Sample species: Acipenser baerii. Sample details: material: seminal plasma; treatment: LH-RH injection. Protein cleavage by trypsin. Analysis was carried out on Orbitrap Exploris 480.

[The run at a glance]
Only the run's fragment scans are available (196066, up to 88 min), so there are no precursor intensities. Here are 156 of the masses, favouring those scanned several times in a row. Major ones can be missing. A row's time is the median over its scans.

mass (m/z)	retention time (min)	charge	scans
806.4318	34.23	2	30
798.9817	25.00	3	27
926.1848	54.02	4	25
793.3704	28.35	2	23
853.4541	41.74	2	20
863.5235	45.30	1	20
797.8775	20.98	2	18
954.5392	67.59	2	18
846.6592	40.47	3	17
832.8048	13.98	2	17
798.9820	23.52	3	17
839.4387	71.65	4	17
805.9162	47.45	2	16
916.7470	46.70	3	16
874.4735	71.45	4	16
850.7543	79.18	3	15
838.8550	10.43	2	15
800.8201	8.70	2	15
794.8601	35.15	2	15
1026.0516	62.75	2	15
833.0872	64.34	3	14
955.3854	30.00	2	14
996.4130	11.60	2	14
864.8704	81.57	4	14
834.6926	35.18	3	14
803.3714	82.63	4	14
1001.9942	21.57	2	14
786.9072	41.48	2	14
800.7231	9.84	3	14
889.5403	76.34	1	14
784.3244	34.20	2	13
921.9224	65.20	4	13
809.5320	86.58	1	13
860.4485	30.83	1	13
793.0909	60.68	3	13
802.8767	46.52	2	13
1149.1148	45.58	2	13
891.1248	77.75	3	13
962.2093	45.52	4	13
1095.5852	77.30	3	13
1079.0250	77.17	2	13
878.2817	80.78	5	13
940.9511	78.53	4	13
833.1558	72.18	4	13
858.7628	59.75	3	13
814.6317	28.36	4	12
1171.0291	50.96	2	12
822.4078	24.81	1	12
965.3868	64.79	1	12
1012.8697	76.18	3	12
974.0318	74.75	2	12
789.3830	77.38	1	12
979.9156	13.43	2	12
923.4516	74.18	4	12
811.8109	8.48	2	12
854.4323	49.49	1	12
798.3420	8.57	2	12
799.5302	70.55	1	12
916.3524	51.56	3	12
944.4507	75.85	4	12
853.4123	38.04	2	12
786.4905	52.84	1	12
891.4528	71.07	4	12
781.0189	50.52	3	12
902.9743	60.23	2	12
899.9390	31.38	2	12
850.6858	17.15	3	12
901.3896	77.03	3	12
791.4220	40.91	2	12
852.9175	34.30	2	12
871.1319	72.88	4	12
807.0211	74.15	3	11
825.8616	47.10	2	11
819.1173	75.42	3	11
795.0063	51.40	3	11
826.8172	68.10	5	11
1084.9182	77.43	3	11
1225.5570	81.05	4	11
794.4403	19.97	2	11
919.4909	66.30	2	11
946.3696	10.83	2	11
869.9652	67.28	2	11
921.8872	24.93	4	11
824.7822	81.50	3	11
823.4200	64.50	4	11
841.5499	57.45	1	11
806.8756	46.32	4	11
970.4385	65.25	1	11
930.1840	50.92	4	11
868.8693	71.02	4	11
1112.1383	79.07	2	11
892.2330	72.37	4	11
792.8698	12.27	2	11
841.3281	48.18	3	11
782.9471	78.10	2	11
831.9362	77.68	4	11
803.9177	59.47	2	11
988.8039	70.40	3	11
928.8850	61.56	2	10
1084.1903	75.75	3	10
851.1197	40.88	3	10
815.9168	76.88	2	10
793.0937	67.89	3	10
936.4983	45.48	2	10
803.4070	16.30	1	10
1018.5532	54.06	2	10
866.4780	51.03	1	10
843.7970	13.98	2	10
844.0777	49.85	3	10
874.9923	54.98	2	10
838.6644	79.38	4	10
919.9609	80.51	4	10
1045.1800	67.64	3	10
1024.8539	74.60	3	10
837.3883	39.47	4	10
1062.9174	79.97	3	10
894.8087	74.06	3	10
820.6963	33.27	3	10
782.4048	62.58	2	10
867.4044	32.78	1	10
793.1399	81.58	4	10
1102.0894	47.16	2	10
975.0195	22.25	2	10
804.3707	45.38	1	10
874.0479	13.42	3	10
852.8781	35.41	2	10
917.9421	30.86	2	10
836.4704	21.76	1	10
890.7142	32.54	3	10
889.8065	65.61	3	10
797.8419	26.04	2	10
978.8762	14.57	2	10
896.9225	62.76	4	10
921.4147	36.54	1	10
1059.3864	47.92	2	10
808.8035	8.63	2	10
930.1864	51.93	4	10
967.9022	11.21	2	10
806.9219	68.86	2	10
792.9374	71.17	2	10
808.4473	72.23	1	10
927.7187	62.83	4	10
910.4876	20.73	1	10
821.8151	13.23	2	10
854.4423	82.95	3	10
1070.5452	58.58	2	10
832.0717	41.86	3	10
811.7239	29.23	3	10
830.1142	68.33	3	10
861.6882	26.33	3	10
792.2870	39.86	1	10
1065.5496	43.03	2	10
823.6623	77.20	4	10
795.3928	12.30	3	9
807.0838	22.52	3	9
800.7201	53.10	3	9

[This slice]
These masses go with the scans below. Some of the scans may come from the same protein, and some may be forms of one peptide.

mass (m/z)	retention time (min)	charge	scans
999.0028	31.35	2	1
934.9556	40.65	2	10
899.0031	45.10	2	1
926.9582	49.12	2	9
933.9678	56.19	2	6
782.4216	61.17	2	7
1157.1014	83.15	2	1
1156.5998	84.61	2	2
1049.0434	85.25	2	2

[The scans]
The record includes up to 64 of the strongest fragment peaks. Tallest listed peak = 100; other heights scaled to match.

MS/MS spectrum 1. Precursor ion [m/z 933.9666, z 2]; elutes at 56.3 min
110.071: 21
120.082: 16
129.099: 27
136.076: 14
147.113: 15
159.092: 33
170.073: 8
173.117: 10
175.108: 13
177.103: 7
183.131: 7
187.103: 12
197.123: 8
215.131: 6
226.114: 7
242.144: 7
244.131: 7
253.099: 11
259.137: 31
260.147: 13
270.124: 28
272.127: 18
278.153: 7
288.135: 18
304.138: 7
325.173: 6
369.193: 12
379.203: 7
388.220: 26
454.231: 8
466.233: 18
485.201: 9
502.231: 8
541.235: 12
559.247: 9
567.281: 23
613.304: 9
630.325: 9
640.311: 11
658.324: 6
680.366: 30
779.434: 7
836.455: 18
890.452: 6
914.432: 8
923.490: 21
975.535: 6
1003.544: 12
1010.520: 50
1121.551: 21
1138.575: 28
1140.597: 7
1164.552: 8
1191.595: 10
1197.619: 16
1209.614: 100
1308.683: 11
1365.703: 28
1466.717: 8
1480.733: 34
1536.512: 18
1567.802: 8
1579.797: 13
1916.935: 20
Proposed peptides: unidentified

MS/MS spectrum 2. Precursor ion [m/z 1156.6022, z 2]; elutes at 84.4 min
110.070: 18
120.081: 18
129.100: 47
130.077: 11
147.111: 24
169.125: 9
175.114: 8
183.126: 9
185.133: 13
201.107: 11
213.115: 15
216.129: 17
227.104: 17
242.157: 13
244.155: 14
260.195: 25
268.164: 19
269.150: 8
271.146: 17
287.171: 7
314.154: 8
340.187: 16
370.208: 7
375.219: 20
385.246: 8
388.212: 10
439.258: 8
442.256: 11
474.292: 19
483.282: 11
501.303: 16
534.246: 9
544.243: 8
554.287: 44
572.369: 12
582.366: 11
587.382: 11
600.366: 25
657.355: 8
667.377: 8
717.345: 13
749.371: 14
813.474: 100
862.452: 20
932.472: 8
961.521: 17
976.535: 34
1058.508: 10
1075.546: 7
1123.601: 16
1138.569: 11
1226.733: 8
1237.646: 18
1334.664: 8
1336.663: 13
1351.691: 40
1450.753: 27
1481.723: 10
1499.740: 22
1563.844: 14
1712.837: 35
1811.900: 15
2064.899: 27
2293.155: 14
Proposed peptides:
  SKATLVC(mmts)LVNNFYPEIVDIK (almost certain, 99%)
Fragment matches: y1 at 147.111, y2 at 260.195, y3 at 375.219, y4 at 474.292, y5 at 587.382, y7 at 813.474, y8 at 976.535, y9 at 1123.601, y10 at 1237.646, y11 at 1351.691, y12 at 1450.753, y13 at 1563.844, y14 at 1712.837, y15 at 1811.900, b3 at 287.171, b4 at 388.212, b5 at 501.303, b6 at 600.366, b7 at 749.371, b8 at 862.452, b9 at 961.521, b12 at 1336.663, b13 at 1499.740, y11-NH3 at 1334.664, b4-H2O at 370.208, b6-H2O at 582.366, b13-H2O at 1481.723, int(PE) at 227.104, int(PEI) at 340.187, int(ATLV) at 385.246, int(PEIV) at 439.258, immonium F at 120.081

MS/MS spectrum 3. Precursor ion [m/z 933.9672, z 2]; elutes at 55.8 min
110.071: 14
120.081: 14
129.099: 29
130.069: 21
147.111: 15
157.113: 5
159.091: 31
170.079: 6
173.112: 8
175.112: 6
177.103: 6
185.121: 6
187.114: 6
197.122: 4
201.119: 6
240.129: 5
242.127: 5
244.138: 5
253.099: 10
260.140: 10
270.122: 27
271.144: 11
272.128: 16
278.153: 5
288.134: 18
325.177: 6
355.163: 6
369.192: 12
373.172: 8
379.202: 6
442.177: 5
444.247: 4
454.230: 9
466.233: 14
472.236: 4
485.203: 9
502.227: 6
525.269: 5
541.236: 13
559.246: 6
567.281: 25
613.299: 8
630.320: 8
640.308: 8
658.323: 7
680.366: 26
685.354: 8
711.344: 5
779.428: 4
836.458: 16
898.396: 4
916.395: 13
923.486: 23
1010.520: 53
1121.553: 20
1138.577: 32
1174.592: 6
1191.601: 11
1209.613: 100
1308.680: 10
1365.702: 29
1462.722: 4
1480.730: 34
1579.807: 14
Proposed peptides: unassigned

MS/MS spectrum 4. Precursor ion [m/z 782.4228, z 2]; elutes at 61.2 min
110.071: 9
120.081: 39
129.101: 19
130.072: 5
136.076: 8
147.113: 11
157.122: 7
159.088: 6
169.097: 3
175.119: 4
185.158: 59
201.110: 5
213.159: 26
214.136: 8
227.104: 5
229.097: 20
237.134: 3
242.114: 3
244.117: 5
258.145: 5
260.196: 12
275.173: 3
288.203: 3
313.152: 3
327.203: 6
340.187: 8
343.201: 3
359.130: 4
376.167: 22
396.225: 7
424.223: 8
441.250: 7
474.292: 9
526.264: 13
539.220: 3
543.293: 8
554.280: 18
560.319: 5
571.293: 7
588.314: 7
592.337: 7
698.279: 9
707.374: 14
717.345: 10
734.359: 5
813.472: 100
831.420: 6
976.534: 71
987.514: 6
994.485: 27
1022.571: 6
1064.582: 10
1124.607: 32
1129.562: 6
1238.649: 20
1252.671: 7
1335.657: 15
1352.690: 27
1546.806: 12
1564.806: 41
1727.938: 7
Relative to scan 2, this peptide measures about 748.36 Da lighter. Recurring here: that scan's y1, y2, y4, y7 and y8. Shifted by that mass: scan 2's b9 to 213.159 (b2 here), b12 to 588.314 (b5 here).
Proposed peptides:
  LVNNFYPEIVDIK (almost certain, 99%)
Fragment matches: y1 at 147.113, y2 at 260.196, y4 at 474.292, y7 at 813.472, y8 at 976.534, b2 at 213.159, b3 at 327.203, b4 at 441.250, b5 at 588.314, y1-H2O at 129.101, b4-NH3 at 424.223, a5 at 560.319, int(PEI) at 340.187, int(PEIVD) at 554.280, immonium F at 120.081, immonium Y at 136.076

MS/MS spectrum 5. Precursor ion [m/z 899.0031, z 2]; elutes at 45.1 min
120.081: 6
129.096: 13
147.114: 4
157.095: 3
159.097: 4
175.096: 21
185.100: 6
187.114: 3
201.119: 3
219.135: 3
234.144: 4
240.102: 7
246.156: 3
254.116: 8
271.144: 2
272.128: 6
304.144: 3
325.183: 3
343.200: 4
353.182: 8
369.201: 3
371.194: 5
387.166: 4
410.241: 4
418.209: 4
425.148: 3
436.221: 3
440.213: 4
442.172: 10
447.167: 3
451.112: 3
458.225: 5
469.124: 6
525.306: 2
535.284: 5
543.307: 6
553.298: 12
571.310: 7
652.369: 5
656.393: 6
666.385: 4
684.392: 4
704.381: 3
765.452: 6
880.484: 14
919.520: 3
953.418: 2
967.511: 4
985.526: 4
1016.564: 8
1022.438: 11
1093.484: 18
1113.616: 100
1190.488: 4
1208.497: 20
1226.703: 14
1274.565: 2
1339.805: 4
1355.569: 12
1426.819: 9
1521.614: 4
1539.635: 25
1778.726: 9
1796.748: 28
Proposed peptides:
  PSSVSLLPPSKLELDSK (almost certain, 99%)
Fragment matches: y1 at 147.114, y2 at 234.144, y6 at 704.381, y8 at 919.520, y9 at 1016.564, y10 at 1113.616, y11 at 1226.703, y12 at 1339.805, y13 at 1426.819, b3 at 272.128, b4 at 371.194, b5 at 458.225, b6 at 571.310, b7 at 684.392, b3-H2O at 254.116, b4-H2O at 353.182, b5-H2O at 440.213, b6-H2O at 553.298, b7-H2O at 666.385, a2 at 157.095, a4 at 343.200, int(PPSK) at 410.241, int(PPSKLE) at 652.369

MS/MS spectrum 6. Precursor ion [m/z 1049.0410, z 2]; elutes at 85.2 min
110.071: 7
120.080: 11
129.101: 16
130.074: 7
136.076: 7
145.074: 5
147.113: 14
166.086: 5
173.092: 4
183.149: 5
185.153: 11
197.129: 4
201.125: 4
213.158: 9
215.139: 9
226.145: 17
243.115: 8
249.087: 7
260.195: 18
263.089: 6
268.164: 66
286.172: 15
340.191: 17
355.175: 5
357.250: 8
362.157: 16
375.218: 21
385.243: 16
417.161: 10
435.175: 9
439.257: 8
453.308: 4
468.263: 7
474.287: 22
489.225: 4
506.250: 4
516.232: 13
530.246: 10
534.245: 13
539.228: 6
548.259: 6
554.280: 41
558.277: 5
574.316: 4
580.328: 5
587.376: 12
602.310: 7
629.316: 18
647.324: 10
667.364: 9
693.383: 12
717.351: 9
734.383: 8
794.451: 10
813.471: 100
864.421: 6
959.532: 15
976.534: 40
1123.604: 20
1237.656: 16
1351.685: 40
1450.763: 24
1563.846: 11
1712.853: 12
Compared with scan 2, the neutral mass is about 215.12 Da lighter. Shared peaks include that scan's y7, y8, y9, y10, y11, y12, y13 and y14. Moved by the same mass: that scan's b4 to 173.092 (b2 here), b5 to 286.172 (b3 here), b6 to 385.243 (b4 here), b7 to 534.245 (b5 here), b8 to 647.324 (b6 here).
Proposed peptides:
  ATLVC(mmts)LVNNFYPEIVDIK (almost certain, 99%)
Fragment matches: y1 at 147.113, y2 at 260.195, y3 at 375.218, y4 at 474.287, y5 at 587.376, y7 at 813.471, y8 at 976.534, y9 at 1123.604, y10 at 1237.656, y11 at 1351.685, y12 at 1450.763, y13 at 1563.846, y14 at 1712.853, b2 at 173.092, b3 at 286.172, b4 at 385.243, b5 at 534.245, b6 at 647.324, y1-H2O at 129.101, b3-H2O at 268.164, b5-H2O at 516.232, b6-H2O at 629.316, a4 at 357.250, a5 at 506.250, int(TL-H2O) at 197.129, int(LV) at 213.158, int(TL) at 215.139, int(C(mmts)L) at 263.089, int(LVC(mmts)) at 362.157, int(PEIV) at 439.257, int(NNFY) at 539.228, int(PEIVD) at 554.280, int(PEIVDI) at 667.364, immonium F at 120.080, immonium Y at 136.076

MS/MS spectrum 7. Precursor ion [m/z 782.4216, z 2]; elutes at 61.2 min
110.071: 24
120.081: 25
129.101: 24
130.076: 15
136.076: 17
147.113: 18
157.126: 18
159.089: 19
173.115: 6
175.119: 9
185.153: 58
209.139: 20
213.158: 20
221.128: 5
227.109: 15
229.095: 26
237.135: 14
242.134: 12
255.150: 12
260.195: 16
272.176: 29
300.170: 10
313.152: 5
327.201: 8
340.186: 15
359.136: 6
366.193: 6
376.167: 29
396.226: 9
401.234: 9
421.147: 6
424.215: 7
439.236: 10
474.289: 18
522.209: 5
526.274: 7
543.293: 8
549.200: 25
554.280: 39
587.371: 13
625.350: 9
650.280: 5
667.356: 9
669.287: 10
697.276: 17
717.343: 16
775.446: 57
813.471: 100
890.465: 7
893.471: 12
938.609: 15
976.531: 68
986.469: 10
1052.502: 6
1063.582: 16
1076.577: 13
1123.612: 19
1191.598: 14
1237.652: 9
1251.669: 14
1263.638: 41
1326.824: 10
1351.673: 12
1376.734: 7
Same precursor as scan 4 and at about the same time. Shared peaks include that scan's b2, b3, y1, y2, y4, y7 and y8.
Proposed peptides:
  LVNNFYPEIVDIK (almost certain, 99%)
Fragment matches: y1 at 147.113, y2 at 260.195, y4 at 474.289, y5 at 587.371, y7 at 813.471, y8 at 976.531, y9 at 1123.612, y10 at 1237.652, y11 at 1351.673, b2 at 213.158, b3 at 327.201, y1-H2O at 129.101, b4-NH3 at 424.215, int(PEI) at 340.186, int(PEIVD) at 554.280, immonium F at 120.081, immonium Y at 136.076

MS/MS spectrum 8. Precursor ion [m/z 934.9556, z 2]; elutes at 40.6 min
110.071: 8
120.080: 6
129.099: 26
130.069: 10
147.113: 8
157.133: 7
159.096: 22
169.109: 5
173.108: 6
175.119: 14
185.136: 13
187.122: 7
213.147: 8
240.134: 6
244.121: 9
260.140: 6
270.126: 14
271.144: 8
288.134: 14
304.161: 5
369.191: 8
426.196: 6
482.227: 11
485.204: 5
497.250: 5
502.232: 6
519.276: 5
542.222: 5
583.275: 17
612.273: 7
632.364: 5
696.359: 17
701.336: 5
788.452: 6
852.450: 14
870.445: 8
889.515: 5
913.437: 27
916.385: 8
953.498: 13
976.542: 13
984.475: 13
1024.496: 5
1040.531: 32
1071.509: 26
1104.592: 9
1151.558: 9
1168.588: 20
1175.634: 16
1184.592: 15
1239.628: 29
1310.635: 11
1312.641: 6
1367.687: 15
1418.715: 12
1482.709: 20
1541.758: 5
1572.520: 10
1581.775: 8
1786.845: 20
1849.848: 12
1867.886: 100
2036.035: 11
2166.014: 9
Proposed peptides:
  WTVDGAAQSTGVLTSTM(ox)K (almost certain, 99%)
Fragment matches: y1 at 147.113, y4 at 482.227, y5 at 583.275, y6 at 696.359, y8 at 852.450, y9 at 953.498, y10 at 1040.531, y11 at 1168.588, y12 at 1239.628, y14 at 1367.687, y15 at 1482.709, y16 at 1581.775, b2 at 288.134, b4 at 502.232, y5-CH4SO at 519.276, y6-CH4SO at 632.364, y8-CH4SO at 788.452, y11-CH4SO at 1104.592, y11-NH3 at 1151.558, y12-CH4SO at 1175.634, y15-CH4SO at 1418.715, b2-H2O at 270.126, b3-H2O at 369.191, b6-H2O at 612.273, a2 at 260.140

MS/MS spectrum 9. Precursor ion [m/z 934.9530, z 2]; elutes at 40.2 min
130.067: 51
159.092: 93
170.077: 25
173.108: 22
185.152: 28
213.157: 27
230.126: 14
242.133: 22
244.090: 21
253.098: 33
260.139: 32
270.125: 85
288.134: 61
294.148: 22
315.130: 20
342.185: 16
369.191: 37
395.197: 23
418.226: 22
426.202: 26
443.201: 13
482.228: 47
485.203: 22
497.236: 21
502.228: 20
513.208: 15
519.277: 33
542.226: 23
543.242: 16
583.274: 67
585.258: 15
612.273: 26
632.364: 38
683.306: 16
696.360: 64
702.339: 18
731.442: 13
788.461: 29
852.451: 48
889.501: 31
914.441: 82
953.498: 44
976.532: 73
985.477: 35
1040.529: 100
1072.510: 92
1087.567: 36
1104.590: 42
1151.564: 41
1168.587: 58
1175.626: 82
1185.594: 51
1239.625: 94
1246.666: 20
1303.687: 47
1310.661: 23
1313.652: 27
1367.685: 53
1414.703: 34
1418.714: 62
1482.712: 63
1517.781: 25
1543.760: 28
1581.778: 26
Same precursor as scan 8 and at about the same time. Recurring here: scan 8's y8, y9, y10, y11, y12, y14, y15 and y16.
Proposed peptides:
  WTVDGAAQSTGVLTSTM(ox)K (almost certain, 99%)
Fragment matches: y2 at 294.148, y3 at 395.197, y4 at 482.228, y5 at 583.274, y6 at 696.360, y8 at 852.451, y9 at 953.498, y10 at 1040.529, y11 at 1168.587, y12 at 1239.625, y13 at 1310.661, y14 at 1367.685, y15 at 1482.712, y16 at 1581.778, b2 at 288.134, b4 at 502.228, y5-CH4SO at 519.277, y6-CH4SO at 632.364, y9-CH4SO at 889.501, y10-CH4SO at 976.532, y11-CH4SO at 1104.590, y11-NH3 at 1151.564, y12-CH4SO at 1175.626, y13-CH4SO at 1246.666, y14-CH4SO at 1303.687, y15-CH4SO at 1418.714, y16-CH4SO at 1517.781, b2-H2O at 270.125, b3-H2O at 369.191, b6-H2O at 612.273, a2 at 260.139, int(DGAA) at 315.130, immonium W at 159.092

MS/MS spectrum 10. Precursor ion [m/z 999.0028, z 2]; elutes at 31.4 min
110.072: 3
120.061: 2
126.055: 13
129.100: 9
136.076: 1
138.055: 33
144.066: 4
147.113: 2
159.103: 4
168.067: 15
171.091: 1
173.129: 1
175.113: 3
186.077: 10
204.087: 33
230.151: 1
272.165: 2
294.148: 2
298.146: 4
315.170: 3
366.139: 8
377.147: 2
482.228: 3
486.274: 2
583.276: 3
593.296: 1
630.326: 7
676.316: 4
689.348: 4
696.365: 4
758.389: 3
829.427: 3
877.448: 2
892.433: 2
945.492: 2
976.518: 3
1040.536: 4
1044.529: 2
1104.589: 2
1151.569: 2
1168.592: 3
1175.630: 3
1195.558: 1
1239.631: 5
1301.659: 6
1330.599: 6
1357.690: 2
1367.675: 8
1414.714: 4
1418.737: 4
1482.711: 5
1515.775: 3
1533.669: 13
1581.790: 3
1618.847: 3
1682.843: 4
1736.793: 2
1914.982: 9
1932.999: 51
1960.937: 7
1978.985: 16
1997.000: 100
Compared with scan 8, the neutral mass is about 128.09 Da heavier. Recurring here: that scan's y5, y6, y10, y11, y12, y14, y15 and y16. Shifted by that mass: that scan's b4 to 630.326 (b5 here).
Proposed peptides:
  KWTVDGAAQSTGVLTSTM(ox)K (almost certain, 99%)
Fragment matches: y1 at 147.113, y2 at 294.148, y4 at 482.228, y5 at 583.276, y6 at 696.365, y10 at 1040.536, y11 at 1168.592, y12 at 1239.631, y14 at 1367.675, y15 at 1482.711, y16 at 1581.790, y17 at 1682.843, b5 at 630.326, b7 at 758.389, b8 at 829.427, b10 at 1044.529, b13 at 1301.659, b14 at 1414.714, b15 at 1515.775, y2-CH4SO at 230.151, y11-CH4SO at 1104.589, y11-NH3 at 1151.569, y12-CH4SO at 1175.630, parent at 1997.000

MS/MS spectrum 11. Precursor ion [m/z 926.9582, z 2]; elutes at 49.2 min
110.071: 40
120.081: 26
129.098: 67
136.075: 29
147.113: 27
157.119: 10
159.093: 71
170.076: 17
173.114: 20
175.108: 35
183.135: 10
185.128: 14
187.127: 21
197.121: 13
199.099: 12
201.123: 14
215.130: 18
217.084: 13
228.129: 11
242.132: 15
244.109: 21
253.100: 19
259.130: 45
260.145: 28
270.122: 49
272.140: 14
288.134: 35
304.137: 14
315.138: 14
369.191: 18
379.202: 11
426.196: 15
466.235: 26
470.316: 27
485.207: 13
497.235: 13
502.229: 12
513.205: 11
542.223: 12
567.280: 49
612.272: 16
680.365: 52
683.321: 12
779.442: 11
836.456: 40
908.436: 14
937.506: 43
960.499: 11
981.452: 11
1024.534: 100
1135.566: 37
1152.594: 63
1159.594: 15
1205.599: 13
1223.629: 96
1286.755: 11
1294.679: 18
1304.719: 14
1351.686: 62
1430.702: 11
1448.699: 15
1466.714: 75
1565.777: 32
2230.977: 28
Compared with scan 9, this peptide measures about 15.99 Da lighter. The peaks in common include that scan's b2 and b4. Moved by the same mass: scan 9's y3 to 379.202, y4 to 466.235, y5 to 567.280, y6 to 680.365, y8 to 836.456.
Proposed peptides:
  WTVDGAAQSTGVLTSTMK (almost certain, 99%)
Fragment matches: y1 at 147.113, y3 at 379.202, y4 at 466.235, y5 at 567.280, y6 at 680.365, y8 at 836.456, y9 at 937.506, y10 at 1024.534, y11 at 1152.594, y12 at 1223.629, y14 at 1351.686, y15 at 1466.714, y16 at 1565.777, b2 at 288.134, b4 at 502.229, y11-NH3 at 1135.566, y15-H2O at 1448.699, b2-H2O at 270.122, b3-H2O at 369.191, b6-H2O at 612.272, b7-H2O at 683.321, int(TV) at 201.123, immonium W at 159.093

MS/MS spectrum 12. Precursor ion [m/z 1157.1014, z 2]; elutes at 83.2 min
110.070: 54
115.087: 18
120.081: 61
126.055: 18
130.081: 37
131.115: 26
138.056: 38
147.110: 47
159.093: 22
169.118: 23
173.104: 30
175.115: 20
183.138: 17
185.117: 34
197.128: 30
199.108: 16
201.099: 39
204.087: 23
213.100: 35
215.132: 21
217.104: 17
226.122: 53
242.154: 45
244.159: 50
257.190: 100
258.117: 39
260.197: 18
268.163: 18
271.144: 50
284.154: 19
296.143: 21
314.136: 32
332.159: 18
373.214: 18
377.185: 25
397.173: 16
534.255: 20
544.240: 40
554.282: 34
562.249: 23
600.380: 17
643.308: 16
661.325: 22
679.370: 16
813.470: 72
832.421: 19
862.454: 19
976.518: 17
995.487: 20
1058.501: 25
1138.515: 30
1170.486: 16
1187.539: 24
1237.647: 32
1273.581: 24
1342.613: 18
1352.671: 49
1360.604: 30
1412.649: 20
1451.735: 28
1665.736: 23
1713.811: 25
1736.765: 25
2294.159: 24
Relative to scan 2, this peptide measures about 1.00 Da heavier. Recurring here: scan 2's b6, b8, y1, y2, y7, y8 and y10. Shifted by that mass: scan 2's y11 to 1352.671, y12 to 1451.735, y14 to 1713.811.
Proposed peptides:
  SKATLVC(mmts)LVN(deam)NFYPEIVDIK (more likely than not, 80%)
Fragment matches: y1 at 147.110, y2 at 260.197, y7 at 813.470, y8 at 976.518, y10 at 1237.647, y11 at 1352.671, y12 at 1451.735, y14 at 1713.811, b6 at 600.380, b8 at 862.454, b2-NH3 at 199.108, int(PEIVD) at 554.282, immonium F at 120.081

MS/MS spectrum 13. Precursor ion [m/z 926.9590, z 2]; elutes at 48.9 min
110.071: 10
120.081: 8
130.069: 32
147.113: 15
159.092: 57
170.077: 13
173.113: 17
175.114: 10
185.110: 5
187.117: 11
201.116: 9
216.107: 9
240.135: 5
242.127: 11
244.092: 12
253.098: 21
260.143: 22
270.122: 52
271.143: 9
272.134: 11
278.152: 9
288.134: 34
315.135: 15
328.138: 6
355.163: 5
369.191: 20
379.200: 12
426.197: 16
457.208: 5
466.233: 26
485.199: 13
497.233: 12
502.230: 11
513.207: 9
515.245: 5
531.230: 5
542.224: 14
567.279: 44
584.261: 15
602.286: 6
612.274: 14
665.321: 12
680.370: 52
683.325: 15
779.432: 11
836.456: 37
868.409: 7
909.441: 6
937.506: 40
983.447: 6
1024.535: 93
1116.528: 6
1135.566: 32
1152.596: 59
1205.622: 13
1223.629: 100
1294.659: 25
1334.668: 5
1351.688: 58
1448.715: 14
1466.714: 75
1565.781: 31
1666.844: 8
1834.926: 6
Same precursor as scan 11 and at about the same time. Recurring here: scan 11's y8, y9, y10, y11, y12, y14, y15 and y16.
Proposed peptides:
  WTVDGAAQSTGVLTSTMK (almost certain, 99%)
Fragment matches: y1 at 147.113, y2 at 278.152, y3 at 379.200, y4 at 466.233, y5 at 567.279, y6 at 680.370, y7 at 779.432, y8 at 836.456, y9 at 937.506, y10 at 1024.535, y11 at 1152.596, y12 at 1223.629, y13 at 1294.659, y14 at 1351.688, y15 at 1466.714, y16 at 1565.781, y17 at 1666.844, b2 at 288.134, b4 at 502.230, y11-NH3 at 1135.566, y12-H2O at 1205.622, y14-NH3 at 1334.668, y15-H2O at 1448.715, b2-H2O at 270.122, b3-H2O at 369.191, b6-H2O at 612.274, a2 at 260.143, int(DGA) at 244.092, immonium W at 159.092

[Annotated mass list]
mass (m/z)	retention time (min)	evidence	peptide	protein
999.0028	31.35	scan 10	KWTVDGAAQSTGVLTSTM(ox)K	Ig kappa chain C region, A allele (A0A444V1B7)
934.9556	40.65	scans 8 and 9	WTVDGAAQSTGVLTSTM(ox)K	Ig kappa chain C region, A allele (A0A444V1B7)
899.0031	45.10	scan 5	PSSVSLLPPSKLELDSK	Ig kappa chain C region, A allele (A0A444V1B7)
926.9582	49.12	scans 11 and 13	WTVDGAAQSTGVLTSTMK	Ig kappa chain C region, A allele (A0A444V1B7)
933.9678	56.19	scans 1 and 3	unknown	-
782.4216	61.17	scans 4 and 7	LVNNFYPEIVDIK	Ig kappa chain C region, A allele (A0A444V1B7)
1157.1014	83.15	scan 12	SKATLVC(mmts)LVN(deam)NFYPEIVDIK (uncertain)	Ig kappa chain C region, A allele (A0A444V1B7), if the peptide is right
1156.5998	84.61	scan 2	SKATLVC(mmts)LVNNFYPEIVDIK	Ig kappa chain C region, A allele (A0A444V1B7)
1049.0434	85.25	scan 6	ATLVC(mmts)LVNNFYPEIVDIK	Ig kappa chain C region, A allele (A0A444V1B7)

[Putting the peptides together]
- Scans 2, 4, 5, 6, 7, 8, 9, 10, 11 and 13: 6 peptides of Ig kappa chain C region, A allele (EOD39_18197, A0A444V1B7, Acipenser ruthenus). These scans cover residues 1-55 of its 107 residues. Scan 12 may belong here too.